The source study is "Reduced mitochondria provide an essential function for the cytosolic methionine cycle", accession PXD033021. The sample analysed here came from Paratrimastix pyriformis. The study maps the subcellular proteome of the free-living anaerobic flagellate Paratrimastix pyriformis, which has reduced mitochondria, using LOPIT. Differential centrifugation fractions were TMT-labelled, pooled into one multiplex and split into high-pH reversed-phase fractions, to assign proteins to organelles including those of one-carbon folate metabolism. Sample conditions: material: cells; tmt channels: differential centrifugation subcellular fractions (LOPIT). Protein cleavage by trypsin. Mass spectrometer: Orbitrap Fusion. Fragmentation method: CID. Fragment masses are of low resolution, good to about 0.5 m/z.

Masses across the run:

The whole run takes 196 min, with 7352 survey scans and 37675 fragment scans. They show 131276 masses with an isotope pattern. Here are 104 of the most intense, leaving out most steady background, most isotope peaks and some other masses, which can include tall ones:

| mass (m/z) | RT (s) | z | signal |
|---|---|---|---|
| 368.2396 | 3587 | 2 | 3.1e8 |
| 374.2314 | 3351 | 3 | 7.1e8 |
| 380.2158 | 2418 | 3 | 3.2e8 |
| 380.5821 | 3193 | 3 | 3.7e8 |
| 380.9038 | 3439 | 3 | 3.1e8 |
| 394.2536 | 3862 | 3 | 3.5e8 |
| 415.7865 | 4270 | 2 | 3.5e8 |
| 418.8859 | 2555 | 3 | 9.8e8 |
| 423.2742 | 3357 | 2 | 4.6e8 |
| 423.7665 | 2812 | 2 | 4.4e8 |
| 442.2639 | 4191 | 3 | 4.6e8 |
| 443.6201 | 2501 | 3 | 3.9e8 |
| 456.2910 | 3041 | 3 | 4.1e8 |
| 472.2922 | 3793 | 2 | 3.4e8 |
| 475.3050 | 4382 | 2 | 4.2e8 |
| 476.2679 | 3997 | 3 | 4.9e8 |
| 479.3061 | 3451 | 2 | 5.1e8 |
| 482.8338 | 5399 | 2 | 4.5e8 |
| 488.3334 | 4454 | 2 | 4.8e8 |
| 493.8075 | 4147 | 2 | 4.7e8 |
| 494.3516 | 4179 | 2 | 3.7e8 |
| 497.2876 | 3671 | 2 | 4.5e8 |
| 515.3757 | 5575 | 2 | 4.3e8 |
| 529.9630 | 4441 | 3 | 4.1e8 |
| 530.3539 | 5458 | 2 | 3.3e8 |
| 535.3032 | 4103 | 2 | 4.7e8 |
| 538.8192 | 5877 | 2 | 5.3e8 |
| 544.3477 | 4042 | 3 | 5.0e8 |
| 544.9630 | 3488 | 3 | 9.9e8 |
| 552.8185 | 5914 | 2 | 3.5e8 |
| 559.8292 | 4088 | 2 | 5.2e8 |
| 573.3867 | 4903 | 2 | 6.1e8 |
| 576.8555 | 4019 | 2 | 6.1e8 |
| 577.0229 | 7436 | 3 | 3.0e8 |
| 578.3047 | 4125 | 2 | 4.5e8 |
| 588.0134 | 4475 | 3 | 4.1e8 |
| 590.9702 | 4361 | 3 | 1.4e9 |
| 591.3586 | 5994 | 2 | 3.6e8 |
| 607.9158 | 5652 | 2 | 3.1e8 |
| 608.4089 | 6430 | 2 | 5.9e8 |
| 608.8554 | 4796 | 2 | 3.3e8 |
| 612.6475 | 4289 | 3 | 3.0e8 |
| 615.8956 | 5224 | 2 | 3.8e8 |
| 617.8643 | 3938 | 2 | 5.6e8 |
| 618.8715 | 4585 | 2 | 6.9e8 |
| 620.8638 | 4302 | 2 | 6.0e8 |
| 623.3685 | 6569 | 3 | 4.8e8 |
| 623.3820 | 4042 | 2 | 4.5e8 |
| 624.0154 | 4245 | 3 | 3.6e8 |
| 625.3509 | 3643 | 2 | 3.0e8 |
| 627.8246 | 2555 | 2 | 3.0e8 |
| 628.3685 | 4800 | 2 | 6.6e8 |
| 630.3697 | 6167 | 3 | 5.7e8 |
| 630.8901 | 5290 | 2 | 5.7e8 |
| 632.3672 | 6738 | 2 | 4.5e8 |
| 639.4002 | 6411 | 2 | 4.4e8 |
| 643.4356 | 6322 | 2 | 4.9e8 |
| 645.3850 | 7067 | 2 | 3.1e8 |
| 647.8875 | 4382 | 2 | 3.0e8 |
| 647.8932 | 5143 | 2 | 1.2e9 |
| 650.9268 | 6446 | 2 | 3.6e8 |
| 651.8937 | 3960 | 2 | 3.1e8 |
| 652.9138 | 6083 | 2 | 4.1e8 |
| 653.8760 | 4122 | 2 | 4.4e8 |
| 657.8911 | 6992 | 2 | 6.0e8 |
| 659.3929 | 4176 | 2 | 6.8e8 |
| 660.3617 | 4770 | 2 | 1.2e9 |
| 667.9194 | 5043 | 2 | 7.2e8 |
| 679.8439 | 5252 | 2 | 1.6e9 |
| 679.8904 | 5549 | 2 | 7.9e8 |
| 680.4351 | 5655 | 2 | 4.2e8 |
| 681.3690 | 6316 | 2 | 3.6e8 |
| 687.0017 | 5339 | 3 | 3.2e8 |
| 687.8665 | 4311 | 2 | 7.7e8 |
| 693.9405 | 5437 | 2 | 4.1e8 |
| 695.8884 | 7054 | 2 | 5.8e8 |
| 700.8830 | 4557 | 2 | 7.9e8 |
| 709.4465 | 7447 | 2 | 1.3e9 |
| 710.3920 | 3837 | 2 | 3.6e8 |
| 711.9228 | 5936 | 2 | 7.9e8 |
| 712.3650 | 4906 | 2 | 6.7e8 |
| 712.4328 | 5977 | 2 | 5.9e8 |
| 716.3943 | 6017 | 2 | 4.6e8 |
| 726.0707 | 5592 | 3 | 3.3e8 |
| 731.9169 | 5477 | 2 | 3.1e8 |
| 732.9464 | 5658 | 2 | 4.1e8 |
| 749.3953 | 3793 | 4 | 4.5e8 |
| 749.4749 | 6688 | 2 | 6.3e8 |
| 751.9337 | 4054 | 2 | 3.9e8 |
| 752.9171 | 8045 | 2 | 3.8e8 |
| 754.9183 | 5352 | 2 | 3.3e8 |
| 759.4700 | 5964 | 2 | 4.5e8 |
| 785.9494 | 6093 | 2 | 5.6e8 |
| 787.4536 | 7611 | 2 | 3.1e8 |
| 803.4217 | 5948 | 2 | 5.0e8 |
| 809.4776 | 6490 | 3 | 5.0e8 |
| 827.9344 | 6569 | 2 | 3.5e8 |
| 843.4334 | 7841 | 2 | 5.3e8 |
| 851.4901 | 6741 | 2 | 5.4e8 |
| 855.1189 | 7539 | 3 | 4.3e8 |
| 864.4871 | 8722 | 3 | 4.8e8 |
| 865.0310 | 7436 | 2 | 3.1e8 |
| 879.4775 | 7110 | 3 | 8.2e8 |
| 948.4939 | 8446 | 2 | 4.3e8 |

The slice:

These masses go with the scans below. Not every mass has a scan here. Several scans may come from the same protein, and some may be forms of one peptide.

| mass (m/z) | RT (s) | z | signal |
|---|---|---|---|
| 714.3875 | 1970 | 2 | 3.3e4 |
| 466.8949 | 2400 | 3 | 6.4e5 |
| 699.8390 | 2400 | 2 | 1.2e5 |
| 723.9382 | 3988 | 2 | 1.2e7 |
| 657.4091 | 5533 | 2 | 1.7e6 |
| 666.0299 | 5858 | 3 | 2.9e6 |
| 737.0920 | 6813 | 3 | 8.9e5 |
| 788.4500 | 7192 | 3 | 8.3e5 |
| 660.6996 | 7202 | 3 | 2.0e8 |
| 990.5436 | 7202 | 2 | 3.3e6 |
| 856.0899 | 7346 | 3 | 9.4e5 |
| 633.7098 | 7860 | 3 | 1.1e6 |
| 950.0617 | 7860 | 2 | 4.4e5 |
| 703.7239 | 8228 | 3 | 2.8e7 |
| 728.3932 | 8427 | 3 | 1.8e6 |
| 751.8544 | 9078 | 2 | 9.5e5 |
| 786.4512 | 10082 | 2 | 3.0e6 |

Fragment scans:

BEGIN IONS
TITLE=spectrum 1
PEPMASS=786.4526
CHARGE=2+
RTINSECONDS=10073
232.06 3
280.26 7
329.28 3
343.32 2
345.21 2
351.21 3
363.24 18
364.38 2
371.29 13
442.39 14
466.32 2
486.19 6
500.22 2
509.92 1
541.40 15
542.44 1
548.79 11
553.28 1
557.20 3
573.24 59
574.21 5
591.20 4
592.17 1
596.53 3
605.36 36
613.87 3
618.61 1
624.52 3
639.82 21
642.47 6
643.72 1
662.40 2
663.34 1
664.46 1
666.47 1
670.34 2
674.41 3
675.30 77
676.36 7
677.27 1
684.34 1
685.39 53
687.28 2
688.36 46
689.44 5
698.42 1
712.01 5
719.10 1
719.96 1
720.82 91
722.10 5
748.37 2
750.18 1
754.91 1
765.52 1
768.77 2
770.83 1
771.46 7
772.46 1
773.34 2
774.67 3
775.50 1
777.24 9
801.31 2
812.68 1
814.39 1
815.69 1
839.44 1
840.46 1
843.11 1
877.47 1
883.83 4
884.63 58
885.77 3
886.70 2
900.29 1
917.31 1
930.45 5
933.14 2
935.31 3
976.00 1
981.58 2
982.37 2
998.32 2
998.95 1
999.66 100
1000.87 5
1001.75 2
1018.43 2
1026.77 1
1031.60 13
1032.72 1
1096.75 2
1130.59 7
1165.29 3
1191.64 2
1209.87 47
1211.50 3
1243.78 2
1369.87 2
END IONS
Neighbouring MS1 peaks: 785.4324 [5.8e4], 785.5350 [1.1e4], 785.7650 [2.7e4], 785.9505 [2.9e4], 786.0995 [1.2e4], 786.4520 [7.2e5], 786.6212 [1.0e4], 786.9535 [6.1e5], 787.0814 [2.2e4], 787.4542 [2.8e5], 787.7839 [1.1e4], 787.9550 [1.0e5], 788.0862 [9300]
First choice: [TMT6plex]-VIVTEIDPIC[Carbamidomethyl]AL [confident]
Source protein: Adenosylhomocysteinase (PAPYR_7721, A0ABQ8UEP3)
Peak assignments: 999.66 -> b7, 573.24 -> y5, 884.63 -> b6, 1209.87 -> b9, 688.36 -> y6, 363.24 -> y3, 541.40 -> b3, 442.39 -> b2, 1031.60 -> y9, 777.24 -> parent-H2O++, 771.46 -> b5, 1130.59 -> y10, 642.47 -> b4, 930.45 -> y8, 689.44 -> y6 iso1, 574.21 -> y5 iso1, 624.52 -> b4-H2O, 885.77 -> b6 iso1, 329.28 -> b1, 345.21 -> y3-H2O, 1369.87 -> b10, 1096.75 -> b8, 801.31 -> y7, 981.58 -> b7-H2O, 364.38 -> y3 iso1, 1032.72 -> y9 iso1, 772.46 -> b5 iso1, 542.44 -> b3 iso1

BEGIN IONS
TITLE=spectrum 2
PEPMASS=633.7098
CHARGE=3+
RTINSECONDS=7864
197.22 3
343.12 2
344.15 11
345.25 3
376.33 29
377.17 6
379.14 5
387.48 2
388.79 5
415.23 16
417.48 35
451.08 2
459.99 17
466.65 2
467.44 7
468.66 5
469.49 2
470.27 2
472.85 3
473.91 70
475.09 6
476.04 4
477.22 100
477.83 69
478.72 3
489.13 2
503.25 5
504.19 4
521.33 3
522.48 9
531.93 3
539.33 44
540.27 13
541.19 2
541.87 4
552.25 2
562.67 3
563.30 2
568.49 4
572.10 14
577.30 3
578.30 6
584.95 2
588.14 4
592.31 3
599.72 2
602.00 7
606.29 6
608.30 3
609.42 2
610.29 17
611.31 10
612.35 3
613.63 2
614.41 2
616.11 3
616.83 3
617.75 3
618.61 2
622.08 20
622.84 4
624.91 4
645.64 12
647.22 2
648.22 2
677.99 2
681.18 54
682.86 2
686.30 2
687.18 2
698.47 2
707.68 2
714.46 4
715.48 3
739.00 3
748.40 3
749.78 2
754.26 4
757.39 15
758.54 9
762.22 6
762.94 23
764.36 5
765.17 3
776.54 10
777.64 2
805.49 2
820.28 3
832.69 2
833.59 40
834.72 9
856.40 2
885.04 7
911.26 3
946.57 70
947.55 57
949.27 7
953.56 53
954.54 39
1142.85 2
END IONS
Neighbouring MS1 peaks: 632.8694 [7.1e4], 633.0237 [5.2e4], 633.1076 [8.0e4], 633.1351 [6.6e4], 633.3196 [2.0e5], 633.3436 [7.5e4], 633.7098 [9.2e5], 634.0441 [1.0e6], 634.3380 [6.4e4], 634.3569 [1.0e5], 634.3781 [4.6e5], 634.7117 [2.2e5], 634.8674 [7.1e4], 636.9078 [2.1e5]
First choice: [TMT6plex]-YIAAQGIPVFAYK[TMT6plex] [confident]
Source protein: Adenosylhomocysteinase (PAPYR_7721, A0ABQ8UEP3)
Peak assignments: 477.22 -> y6++, 946.57 -> b7, 473.91 -> b7++, 681.18 -> b11++, 953.56 -> y6, 539.33 -> y2, 833.59 -> b6, 954.54 -> y6 iso1, 417.48 -> b6++, 376.33 -> y1, 610.29 -> y3, 757.39 -> y4, 572.10 -> b9++, 540.27 -> y2 iso1, 645.64 -> b10++, 776.54 -> b5, 834.72 -> b6 iso1, 522.48 -> b8++, 758.54 -> y4 iso1, 377.17 -> y1 iso1, 577.30 -> b3, 777.64 -> b5 iso1, 856.40 -> y5

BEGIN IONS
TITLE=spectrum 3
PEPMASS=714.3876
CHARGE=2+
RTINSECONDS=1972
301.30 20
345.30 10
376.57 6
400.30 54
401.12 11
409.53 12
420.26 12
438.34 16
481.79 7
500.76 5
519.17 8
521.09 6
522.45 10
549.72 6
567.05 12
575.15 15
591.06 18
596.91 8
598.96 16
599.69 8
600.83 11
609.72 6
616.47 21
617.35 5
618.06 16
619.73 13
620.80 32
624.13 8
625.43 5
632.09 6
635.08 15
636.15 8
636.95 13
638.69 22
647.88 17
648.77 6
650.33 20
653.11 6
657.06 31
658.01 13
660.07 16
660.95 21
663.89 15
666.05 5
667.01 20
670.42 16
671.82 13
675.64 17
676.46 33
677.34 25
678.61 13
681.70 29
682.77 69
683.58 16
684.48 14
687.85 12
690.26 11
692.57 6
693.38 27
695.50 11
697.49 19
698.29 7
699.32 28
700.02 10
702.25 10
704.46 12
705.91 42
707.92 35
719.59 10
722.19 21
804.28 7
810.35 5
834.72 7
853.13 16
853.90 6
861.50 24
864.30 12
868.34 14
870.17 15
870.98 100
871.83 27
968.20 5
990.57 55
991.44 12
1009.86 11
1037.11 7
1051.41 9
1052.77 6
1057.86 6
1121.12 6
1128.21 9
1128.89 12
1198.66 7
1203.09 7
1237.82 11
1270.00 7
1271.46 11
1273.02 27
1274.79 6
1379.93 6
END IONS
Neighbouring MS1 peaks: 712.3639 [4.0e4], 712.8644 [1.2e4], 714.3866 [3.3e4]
First choice: [TMT6plex]-AHHMSQMK[TMT6plex] [fairly confident]
Source protein: Adenosylhomocysteinase (PAPYR_7721, A0ABQ8UEP3)
Peak assignments: 990.57 -> y6, 722.19 -> y4, 301.30 -> b1, 438.34 -> b2, 575.15 -> b3, 635.08 -> y3, 420.26 -> b2-H2O, 991.44 -> y6 iso1, 636.15 -> y3 iso1

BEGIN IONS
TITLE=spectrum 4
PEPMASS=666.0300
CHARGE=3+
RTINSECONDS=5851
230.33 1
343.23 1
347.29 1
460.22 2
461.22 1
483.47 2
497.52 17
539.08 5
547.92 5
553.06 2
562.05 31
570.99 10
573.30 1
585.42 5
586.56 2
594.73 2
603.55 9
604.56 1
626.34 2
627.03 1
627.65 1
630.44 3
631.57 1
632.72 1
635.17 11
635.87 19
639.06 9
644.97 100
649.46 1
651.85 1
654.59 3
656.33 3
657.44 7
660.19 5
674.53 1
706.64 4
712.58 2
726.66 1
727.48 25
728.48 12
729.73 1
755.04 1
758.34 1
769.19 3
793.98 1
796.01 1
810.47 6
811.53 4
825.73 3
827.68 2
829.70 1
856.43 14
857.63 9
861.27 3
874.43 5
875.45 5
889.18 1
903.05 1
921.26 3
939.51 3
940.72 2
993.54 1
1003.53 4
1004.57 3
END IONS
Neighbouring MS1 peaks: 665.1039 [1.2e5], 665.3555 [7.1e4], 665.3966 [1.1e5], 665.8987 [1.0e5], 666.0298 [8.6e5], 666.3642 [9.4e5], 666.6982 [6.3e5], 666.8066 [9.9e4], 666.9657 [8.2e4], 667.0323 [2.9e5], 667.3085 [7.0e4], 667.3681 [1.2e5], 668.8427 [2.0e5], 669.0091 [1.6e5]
First choice: [TMT6plex]-LIEAAEHEM[Oxidation]PGLLATR [confident]
Source protein: Adenosylhomocysteinase (PAPYR_7721, A0ABQ8UEP3)
Peak assignments: 562.05 -> b8++, 727.48 -> y7 or b5, 497.52 -> b7++, 856.43 -> b6, 635.17 -> y11++ or b9++, 570.99 -> y10++, 874.43 -> y8, 585.42 -> b3, 706.64 -> y13++, 1003.53 -> y9, 656.33 -> b4, 630.44 -> y6, 712.58 -> b11++, 460.22 -> y4, 586.56 -> b3 iso1, 631.57 -> y6 iso1

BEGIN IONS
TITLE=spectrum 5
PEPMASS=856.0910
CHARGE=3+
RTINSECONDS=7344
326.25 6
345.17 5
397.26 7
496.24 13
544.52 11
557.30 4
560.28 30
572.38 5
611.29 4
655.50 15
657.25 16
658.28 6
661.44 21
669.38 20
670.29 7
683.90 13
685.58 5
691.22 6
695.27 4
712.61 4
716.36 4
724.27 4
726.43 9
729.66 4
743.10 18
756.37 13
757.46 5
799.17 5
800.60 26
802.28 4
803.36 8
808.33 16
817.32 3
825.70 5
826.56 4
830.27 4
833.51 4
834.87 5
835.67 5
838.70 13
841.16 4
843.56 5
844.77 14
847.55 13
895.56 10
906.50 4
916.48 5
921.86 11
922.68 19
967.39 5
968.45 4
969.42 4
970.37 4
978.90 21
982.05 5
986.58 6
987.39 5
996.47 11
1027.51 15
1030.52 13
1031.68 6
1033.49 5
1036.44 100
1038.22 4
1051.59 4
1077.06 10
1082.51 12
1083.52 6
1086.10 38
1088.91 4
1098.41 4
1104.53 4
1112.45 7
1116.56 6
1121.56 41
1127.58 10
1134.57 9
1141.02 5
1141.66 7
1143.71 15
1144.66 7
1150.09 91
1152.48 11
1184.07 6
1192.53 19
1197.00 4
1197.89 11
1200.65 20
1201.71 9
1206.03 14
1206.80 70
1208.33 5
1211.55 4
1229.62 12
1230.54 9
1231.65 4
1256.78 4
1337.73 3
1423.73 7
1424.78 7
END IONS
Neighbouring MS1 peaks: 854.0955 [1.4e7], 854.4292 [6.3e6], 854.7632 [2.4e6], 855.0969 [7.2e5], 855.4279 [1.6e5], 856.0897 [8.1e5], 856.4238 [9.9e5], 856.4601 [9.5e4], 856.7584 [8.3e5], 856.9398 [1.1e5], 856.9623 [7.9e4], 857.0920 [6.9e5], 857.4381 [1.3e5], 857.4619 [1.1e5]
First choice: [TMT6plex]-DQAIVC[Carbamidomethyl]NIGHFDNEIDVAGLH [confident]
Source protein: Adenosylhomocysteinase (PAPYR_7721, A0ABQ8UEP3)
Peak assignments: 1036.44 -> b16++, 800.60 -> b12++, 978.90 -> b15++, 1200.65 -> b9, 669.38 -> b10++, 743.10 -> b11++, 657.25 -> b4, 1143.71 -> b8, 1206.03 -> b20++, 496.24 -> y5, 1030.52 -> b7, 756.37 -> b5, 683.90 -> y12++, 1229.62 -> y11, 1082.51 -> y10, 921.86 -> b14++, 1201.71 -> b9 iso1, 1230.54 -> y11 iso1, 397.26 -> y4, 1144.66 -> b8 iso1, 1424.78 -> y13 iso1, 1423.73 -> y13, 1083.52 -> y10 iso1, 658.28 -> b4 iso1, 326.25 -> y3, 1031.68 -> b7 iso1, 967.39 -> y9, 345.17 -> b1, 757.46 -> b5 iso1, 916.48 -> b6, 611.29 -> y6, 968.45 -> y9 iso1, 1211.55 -> y11-H2O, 1337.73 -> b10

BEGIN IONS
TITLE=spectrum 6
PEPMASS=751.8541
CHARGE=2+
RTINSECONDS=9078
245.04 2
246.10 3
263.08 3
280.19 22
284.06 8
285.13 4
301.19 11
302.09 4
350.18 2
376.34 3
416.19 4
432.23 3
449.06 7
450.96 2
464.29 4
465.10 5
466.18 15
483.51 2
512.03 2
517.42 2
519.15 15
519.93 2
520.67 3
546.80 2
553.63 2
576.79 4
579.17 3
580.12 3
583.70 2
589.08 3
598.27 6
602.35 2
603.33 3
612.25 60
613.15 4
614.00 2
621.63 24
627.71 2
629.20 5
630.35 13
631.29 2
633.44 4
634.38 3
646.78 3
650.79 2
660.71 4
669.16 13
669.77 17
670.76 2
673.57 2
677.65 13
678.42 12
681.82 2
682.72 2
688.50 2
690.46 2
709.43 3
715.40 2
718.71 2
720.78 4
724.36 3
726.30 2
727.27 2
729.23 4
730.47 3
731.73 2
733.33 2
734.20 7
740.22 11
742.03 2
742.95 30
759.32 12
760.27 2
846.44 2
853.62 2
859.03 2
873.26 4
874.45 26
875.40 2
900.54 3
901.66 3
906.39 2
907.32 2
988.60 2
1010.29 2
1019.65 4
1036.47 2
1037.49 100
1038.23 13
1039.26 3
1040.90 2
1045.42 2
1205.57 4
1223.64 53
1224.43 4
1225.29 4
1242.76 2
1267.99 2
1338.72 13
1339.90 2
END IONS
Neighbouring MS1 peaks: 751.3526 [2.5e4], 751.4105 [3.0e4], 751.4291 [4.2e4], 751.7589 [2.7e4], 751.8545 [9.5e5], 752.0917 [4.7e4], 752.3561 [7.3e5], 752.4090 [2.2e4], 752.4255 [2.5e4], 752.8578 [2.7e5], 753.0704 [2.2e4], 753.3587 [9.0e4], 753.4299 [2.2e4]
First choice: [TMT6plex]-GETLEDYWNF [confident]
Source protein: Adenosylhomocysteinase (PAPYR_7721, A0ABQ8UEP3)
Peak assignments: 1037.49 -> b7, 612.25 -> b4-H2O or y4-NH3, 1223.64 -> b8, 742.95 -> parent-H2O++, 874.45 -> b6, 280.19 -> y2, 466.18 -> y3, 630.35 -> b4, 759.32 -> b5, 629.20 -> y4, 873.26 -> y6, 1205.57 -> b8-H2O, 416.19 -> b2, 263.08 -> y2-NH3, 875.40 -> b6 iso1, 727.27 -> y5-NH3, 726.30 -> y5-H2O, 846.44 -> a6, 760.27 -> b5 iso1, 631.29 -> b4 iso1

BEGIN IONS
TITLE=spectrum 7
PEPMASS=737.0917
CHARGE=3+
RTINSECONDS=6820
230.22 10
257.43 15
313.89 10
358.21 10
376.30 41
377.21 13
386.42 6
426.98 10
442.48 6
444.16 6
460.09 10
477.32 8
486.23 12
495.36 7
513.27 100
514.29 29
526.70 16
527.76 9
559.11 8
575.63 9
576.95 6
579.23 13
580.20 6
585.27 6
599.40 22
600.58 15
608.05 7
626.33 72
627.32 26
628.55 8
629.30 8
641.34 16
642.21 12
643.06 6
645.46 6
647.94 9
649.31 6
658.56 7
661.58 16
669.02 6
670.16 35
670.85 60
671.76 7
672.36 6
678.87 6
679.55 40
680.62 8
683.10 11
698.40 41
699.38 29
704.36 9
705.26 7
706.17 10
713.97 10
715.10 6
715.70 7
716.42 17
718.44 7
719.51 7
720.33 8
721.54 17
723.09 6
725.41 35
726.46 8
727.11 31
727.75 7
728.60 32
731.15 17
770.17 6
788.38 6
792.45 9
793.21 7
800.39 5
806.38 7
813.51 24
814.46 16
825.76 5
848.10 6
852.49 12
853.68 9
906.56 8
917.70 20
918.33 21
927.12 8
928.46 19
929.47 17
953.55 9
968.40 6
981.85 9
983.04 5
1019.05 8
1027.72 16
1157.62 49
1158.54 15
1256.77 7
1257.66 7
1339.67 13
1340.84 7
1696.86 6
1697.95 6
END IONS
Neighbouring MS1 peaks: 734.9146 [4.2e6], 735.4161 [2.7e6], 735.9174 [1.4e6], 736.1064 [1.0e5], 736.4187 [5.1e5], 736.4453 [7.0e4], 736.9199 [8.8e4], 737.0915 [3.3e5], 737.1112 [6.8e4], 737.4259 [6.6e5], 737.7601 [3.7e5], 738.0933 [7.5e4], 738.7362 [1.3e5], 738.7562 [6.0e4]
First choice: [TMT6plex]-QQIVDDGGDVTLLLHK[TMT6plex] [confident]
Source protein: Adenosylhomocysteinase (PAPYR_7721, A0ABQ8UEP3)
Peak assignments: 513.27 -> y2, 626.33 -> y3, 1157.62 -> b9, 698.40 -> b4, 376.30 -> y1, 679.55 -> b11++, 670.16 -> b11-H2O++, 727.11 -> b12-H2O++, 514.29 -> y2 iso1, 627.32 -> y3 iso1, 813.51 -> b5, 599.40 -> b3, 917.70 -> b15++ or y15-H2O++, 928.46 -> b6, 721.54 -> y4-H2O, 731.15 -> parent-H2O+++, 641.34 -> y10++, 814.46 -> b5 iso1, 1158.54 -> b9 iso1, 257.43 -> y2++, 579.23 -> b9++, 1339.67 -> b11-H2O, 377.21 -> y1 iso1, 852.49 -> y5, 486.23 -> b2, 426.98 -> y5++, 358.21 -> b1, 313.89 -> y3++, 575.63 -> y14+++ or y8-H2O++, 953.55 -> y6, 853.68 -> y5 iso1, 792.45 -> b13++, 477.32 -> y6++, 1340.84 -> b11-H2O iso1, 1256.77 -> b10, 495.36 -> y2-H2O, 1697.95 -> b14 iso1, 968.40 -> b7-NH3, 1696.86 -> b14

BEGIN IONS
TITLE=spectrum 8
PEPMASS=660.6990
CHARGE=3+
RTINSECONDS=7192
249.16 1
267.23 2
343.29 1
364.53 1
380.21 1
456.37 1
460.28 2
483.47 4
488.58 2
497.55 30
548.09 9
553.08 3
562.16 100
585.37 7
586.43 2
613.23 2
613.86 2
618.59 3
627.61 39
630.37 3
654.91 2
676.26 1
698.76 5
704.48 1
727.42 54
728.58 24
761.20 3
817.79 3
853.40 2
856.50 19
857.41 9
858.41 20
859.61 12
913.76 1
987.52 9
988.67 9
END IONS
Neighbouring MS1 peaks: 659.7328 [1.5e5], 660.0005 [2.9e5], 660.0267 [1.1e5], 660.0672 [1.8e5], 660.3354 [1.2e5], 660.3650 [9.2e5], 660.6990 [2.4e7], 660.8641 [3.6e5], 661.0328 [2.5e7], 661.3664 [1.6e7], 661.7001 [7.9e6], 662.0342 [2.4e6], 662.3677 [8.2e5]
Against scan 4, this peptide measures about 15.99 Da lighter. Recurring here: scan 4's b3, b6, b7++, b8++, y4 and y6. Moved by the same mass, divided by the ion's charge: scan 4's y8 to 858.41, y9 to 987.52, y13++ to 698.76.
First choice: [TMT6plex]-LIEAAEHEMPGLLATR [confident]
Source protein: Adenosylhomocysteinase (PAPYR_7721, A0ABQ8UEP3)
Peak assignments: 562.16 -> b8++, 727.42 -> y7 or b5, 627.61 -> y11++ or b9++, 497.55 -> b7++, 858.41 -> y8, 856.50 -> b6, 987.52 -> y9, 857.41 -> b6 iso1, 585.37 -> b3, 698.76 -> y13++, 761.20 -> b12++, 630.37 -> y6, 586.43 -> b3 iso1, 460.28 -> y4

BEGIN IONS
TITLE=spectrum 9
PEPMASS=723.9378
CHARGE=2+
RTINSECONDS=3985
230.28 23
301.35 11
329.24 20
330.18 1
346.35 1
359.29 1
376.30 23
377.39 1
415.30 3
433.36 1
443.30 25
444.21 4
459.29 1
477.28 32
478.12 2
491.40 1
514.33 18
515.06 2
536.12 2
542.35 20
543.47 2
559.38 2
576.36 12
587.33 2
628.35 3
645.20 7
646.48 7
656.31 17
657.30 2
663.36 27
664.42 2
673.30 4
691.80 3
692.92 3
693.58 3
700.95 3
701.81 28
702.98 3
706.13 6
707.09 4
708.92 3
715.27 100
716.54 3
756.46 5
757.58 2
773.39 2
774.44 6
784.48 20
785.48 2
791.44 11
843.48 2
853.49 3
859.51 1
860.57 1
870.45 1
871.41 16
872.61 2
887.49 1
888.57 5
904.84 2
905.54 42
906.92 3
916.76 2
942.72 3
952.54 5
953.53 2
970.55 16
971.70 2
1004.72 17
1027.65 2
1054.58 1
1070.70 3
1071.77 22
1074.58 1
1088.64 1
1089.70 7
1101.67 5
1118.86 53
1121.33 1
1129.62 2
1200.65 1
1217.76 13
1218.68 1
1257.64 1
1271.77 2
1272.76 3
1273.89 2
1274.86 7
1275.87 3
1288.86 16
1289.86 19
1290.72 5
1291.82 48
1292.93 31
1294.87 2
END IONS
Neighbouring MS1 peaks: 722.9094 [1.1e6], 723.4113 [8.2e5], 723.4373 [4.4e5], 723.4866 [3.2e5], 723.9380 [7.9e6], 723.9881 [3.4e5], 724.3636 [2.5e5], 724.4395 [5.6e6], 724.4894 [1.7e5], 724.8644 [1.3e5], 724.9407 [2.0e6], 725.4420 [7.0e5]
First choice: [TMT6plex]-VNVNQSVTK[TMT6plex] [confident]
Source protein: Adenosylhomocysteinase (PAPYR_7721, A0ABQ8UEP3)
Peak assignments: 715.27 -> parent-H2O++, 1118.86 -> y8, 905.54 -> y6, 477.28 -> y2, 663.36 -> y4, 443.30 -> b2, 376.30 -> y1, 1071.77 -> b8, 542.35 -> b3, 329.24 -> b1, 784.48 -> b5, 514.33 -> a3, 656.31 -> b4, 1004.72 -> y7, 970.55 -> b7, 871.41 -> b6, 576.36 -> y3, 301.35 -> a1, 791.44 -> y5, 646.48 -> y4-NH3, 774.44 -> y5-NH3, 952.54 -> b7-H2O, 1101.67 -> y8-NH3, 888.57 -> y6-NH3, 756.46 -> a5, 444.21 -> b2 iso1, 853.49 -> b6-H2O, 415.30 -> a2, 478.12 -> y2 iso1, 971.70 -> b7 iso1, 559.38 -> y3-NH3, 785.48 -> b5 iso1, 664.42 -> y4 iso1, 543.47 -> b3 iso1, 657.30 -> b4 iso1, 377.39 -> y1 iso1

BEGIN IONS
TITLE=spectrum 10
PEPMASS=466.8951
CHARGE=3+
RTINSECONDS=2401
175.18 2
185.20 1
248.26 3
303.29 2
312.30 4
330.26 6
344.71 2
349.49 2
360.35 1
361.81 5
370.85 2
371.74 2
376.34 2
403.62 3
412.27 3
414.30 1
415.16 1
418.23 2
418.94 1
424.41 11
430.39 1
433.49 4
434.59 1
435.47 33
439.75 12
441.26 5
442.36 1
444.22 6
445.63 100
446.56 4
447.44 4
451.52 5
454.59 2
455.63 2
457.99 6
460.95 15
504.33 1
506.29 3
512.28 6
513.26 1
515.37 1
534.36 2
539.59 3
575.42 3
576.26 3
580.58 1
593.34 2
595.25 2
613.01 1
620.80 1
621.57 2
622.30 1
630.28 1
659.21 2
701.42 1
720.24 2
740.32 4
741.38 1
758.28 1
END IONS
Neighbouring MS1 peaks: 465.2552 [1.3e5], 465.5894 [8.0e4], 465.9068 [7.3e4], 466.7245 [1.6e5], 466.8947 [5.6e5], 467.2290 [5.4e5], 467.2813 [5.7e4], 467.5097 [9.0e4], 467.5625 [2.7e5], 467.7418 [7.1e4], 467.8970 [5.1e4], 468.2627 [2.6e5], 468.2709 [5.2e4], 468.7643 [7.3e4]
First choice: [TMT6plex]-LYSM[Oxidation]M[Oxidation]AEHR [confident]
Source protein: Adenosylhomocysteinase (PAPYR_7721, A0ABQ8UEP3)
Peak assignments: 435.47 -> b5-H2O++, 460.95 -> parent-H2O+++, 512.28 -> y4, 444.22 -> b5++, 330.26 -> y5++, 441.26 -> y3, 740.32 -> b4, 312.30 -> y2, 447.44 -> y7++, 575.42 -> b3-H2O, 403.62 -> y6++, 506.29 -> b2, 175.18 -> y1, 593.34 -> b3, 513.26 -> y4 iso1, 442.36 -> y3 iso1, 741.38 -> b4 iso1

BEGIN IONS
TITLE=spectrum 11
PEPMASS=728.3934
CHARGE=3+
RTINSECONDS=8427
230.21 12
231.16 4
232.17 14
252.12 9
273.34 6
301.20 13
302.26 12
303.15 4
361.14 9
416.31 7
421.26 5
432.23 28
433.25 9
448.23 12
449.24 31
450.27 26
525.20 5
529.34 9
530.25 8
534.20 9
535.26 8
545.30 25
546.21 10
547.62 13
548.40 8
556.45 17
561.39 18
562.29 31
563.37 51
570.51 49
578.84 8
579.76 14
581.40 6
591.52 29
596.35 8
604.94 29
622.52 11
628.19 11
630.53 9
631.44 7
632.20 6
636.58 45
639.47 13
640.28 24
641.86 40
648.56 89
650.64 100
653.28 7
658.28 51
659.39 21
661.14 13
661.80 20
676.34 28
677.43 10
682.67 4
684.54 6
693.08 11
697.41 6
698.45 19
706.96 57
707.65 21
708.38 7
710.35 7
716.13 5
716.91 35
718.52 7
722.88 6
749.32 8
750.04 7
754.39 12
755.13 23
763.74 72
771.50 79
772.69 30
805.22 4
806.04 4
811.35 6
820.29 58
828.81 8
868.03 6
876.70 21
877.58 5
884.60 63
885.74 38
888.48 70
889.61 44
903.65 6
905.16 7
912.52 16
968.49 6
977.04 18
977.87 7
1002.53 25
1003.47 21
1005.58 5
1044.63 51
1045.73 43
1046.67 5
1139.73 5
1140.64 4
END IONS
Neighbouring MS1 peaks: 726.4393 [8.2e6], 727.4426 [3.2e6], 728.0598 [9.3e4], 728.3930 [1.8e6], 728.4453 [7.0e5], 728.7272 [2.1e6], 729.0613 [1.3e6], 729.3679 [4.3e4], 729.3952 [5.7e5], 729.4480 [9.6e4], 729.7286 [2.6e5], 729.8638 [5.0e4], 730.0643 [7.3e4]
First choice: [TMT6plex]-WIFPDNHC[Carbamidomethyl]IILLAEGR [confident]
Source protein: Adenosylhomocysteinase (PAPYR_7721, A0ABQ8UEP3)
Peak assignments: 650.64 -> b8++, 648.56 -> y11++, 771.50 -> y7, 763.74 -> b10++, 888.48 -> b5, 884.60 -> y8 or y15++, 820.29 -> b11++, 706.96 -> b9++, 1044.63 -> y9, 658.28 -> y6, 570.51 -> b7++, 889.61 -> b5 iso1, 1045.73 -> y9 iso1, 772.69 -> y7 iso1, 591.52 -> y10++, 432.23 -> y4, 676.34 -> b3, 1002.53 -> b6, 545.30 -> y5, 659.39 -> y6 iso1, 1003.47 -> b6 iso1, 876.70 -> b12++, 232.17 -> y2, 639.47 -> y11-H2O++, 546.21 -> y5 iso1, 677.43 -> b3 iso1, 529.34 -> b2, 361.14 -> y3, 433.25 -> y4 iso1, 416.31 -> b1, 273.34 -> y5++, 1139.73 -> b7

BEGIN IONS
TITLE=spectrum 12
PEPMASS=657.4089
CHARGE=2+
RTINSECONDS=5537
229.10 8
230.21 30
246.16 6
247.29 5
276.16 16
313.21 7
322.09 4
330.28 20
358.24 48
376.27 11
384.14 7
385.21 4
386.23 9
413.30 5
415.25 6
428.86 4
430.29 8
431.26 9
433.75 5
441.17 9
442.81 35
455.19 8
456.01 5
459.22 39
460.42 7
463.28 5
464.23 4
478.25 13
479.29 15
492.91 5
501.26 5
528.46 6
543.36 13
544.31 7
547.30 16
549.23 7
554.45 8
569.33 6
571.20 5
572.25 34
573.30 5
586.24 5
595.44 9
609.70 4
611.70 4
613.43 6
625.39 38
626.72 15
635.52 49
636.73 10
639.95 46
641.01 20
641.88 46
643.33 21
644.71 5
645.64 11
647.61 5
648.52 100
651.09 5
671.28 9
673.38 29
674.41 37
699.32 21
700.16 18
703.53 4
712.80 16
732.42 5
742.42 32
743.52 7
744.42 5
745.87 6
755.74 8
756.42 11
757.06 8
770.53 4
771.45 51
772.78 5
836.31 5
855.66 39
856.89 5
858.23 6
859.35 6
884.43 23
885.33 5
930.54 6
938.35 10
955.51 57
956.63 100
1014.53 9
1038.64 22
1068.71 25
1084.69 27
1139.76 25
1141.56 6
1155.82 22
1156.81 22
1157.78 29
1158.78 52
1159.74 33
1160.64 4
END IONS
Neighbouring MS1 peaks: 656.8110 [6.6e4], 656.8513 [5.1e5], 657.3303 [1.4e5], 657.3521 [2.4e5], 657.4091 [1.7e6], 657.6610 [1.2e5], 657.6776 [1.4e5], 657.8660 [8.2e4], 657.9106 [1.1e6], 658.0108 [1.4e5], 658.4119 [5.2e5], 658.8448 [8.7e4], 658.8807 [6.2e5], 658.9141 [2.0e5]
First choice: [TMT6plex]-QTLAQLAIAR [confident]
Source protein: Adenosylhomocysteinase (PAPYR_7721, A0ABQ8UEP3)
Peak assignments: 648.52 -> parent-H2O++, 956.63 -> y9, 955.51 -> b7, 771.45 -> b5, 358.24 -> b1, 855.66 -> y8, 459.22 -> b2, 625.39 -> b4-H2O, 572.25 -> b3, 742.42 -> y7, 1068.71 -> b8, 1139.76 -> b9, 884.43 -> b6, 643.33 -> b4, 330.28 -> a1, 543.36 -> y5, 441.17 -> b2-H2O, 431.26 -> a2, 671.28 -> y6, 430.29 -> y4, 229.10 -> y2-NH3, 554.45 -> b3-H2O, 460.42 -> b2 iso1, 246.16 -> y2, 573.30 -> b3 iso1, 413.30 -> y4-NH3, 885.33 -> b6 iso1

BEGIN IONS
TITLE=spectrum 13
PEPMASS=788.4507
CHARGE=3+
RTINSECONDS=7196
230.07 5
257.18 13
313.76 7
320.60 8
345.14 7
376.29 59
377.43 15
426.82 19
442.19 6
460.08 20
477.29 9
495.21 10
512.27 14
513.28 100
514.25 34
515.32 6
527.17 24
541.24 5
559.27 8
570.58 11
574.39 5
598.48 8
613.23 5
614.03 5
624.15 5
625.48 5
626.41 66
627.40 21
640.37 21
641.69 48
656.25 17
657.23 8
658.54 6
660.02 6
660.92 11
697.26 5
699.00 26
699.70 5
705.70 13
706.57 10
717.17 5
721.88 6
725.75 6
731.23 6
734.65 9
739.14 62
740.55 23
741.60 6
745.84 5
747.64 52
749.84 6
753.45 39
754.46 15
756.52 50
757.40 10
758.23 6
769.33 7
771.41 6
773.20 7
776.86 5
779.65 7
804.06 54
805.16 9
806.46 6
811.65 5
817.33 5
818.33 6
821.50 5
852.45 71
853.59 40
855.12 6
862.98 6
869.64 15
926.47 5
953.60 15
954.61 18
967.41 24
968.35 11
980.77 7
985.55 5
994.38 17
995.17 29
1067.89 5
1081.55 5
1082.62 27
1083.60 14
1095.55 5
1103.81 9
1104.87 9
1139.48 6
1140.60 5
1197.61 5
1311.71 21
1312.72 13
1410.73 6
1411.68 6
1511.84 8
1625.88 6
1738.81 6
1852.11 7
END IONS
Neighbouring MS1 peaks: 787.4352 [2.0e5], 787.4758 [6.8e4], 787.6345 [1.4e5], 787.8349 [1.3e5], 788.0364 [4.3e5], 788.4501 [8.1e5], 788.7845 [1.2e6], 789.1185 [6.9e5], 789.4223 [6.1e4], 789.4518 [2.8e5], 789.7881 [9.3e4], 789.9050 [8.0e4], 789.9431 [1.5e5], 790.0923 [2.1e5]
Against scan 7, this peptide measures about 154.08 Da heavier. Recurring here: scan 7's y1, y2, y3, y3++, y6, y6++ and y10++. Shifted by that mass: that scan's b1 to 512.27 (b3 here), b2 to 640.37 (b4 here), b3 to 753.45 (b5 here), b5 to 967.41 (b7 here), b6 to 1082.62 (b8 here).
First choice: [TMT6plex]-GPQQIVDDGGDVTLLLHK[TMT6plex] [confident]
Source protein: Adenosylhomocysteinase (PAPYR_7721, A0ABQ8UEP3)
Peak assignments: 513.28 -> y2, 852.45 -> y5 or b6, 626.41 -> y3, 376.29 -> y1, 804.06 -> b14-H2O++, 747.64 -> b13-H2O++ or y12-H2O++, 756.52 -> y12++ or b13++, 641.69 -> y10++, 753.45 -> b5, 514.25 -> y2 iso1, 1082.62 -> b8, 699.00 -> y11++, 527.17 -> y7++, 967.41 -> b7, 1311.71 -> b11, 627.40 -> y3 iso1, 640.37 -> b4, 426.82 -> y5++ or b6++, 994.38 -> b17++, 656.25 -> b11++, 377.43 -> y1 iso1, 953.60 -> y6, 869.64 -> b15++, 754.46 -> b5 iso1, 1083.60 -> b8 iso1, 512.27 -> b3, 705.70 -> b12++, 1312.72 -> b11 iso1, 968.35 -> b7 iso1, 570.58 -> b9++, 660.92 -> y16+++, 495.21 -> b3-NH3 or y2-H2O, 477.29 -> y6++, 1511.84 -> y12 or b13, 313.76 -> y3++, 1852.11 -> y15, 1139.48 -> b9, 1411.68 -> b12 iso1, 1410.73 -> b12, 1140.60 -> b9 iso1, 985.55 -> b17-H2O++

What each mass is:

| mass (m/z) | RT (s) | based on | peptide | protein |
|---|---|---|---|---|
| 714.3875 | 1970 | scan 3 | [TMT6plex]-AHHMSQMK[TMT6plex] | Adenosylhomocysteinase (A0ABQ8UEP3) |
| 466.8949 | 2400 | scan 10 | [TMT6plex]-LYSM[Oxidation]M[Oxidation]AEHR | Adenosylhomocysteinase (A0ABQ8UEP3) |
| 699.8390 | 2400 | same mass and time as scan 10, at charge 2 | [TMT6plex]-LYSM[Oxidation]M[Oxidation]AEHR | Adenosylhomocysteinase (A0ABQ8UEP3) |
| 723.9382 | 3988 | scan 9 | [TMT6plex]-VNVNQSVTK[TMT6plex] | Adenosylhomocysteinase (A0ABQ8UEP3) |
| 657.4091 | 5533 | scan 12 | [TMT6plex]-QTLAQLAIAR | Adenosylhomocysteinase (A0ABQ8UEP3) |
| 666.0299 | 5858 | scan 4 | [TMT6plex]-LIEAAEHEM[Oxidation]PGLLATR | Adenosylhomocysteinase (A0ABQ8UEP3) |
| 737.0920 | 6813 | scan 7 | [TMT6plex]-QQIVDDGGDVTLLLHK[TMT6plex] | Adenosylhomocysteinase (A0ABQ8UEP3) |
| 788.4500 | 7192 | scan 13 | [TMT6plex]-GPQQIVDDGGDVTLLLHK[TMT6plex] | Adenosylhomocysteinase (A0ABQ8UEP3) |
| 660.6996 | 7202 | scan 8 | [TMT6plex]-LIEAAEHEMPGLLATR | Adenosylhomocysteinase (A0ABQ8UEP3) |
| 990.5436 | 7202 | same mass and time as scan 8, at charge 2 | [TMT6plex]-LIEAAEHEMPGLLATR | Adenosylhomocysteinase (A0ABQ8UEP3) |
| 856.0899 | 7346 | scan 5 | [TMT6plex]-DQAIVC[Carbamidomethyl]NIGHFDNEIDVAGLH | Adenosylhomocysteinase (A0ABQ8UEP3) |
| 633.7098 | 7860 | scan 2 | [TMT6plex]-YIAAQGIPVFAYK[TMT6plex] | Adenosylhomocysteinase (A0ABQ8UEP3) |
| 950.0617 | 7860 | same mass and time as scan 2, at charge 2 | [TMT6plex]-YIAAQGIPVFAYK[TMT6plex] | Adenosylhomocysteinase (A0ABQ8UEP3) |
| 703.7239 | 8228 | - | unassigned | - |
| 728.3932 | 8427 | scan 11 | [TMT6plex]-WIFPDNHC[Carbamidomethyl]IILLAEGR | Adenosylhomocysteinase (A0ABQ8UEP3) |
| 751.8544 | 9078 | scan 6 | [TMT6plex]-GETLEDYWNF | Adenosylhomocysteinase (A0ABQ8UEP3) |
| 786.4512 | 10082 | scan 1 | [TMT6plex]-VIVTEIDPIC[Carbamidomethyl]AL | Adenosylhomocysteinase (A0ABQ8UEP3) |

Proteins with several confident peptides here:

- Scans 1, 2, 3, 4, 5, 6, 7, 8, 9, 10, 11, 12 and 13: 12 peptides of Adenosylhomocysteinase (PAPYR_7721, A0ABQ8UEP3). These scans cover residues 19-34, 89-111, 123-140, 198-206, 212-220, 273-284, 318-346, 363-378 and 400-409 of its 466 residues.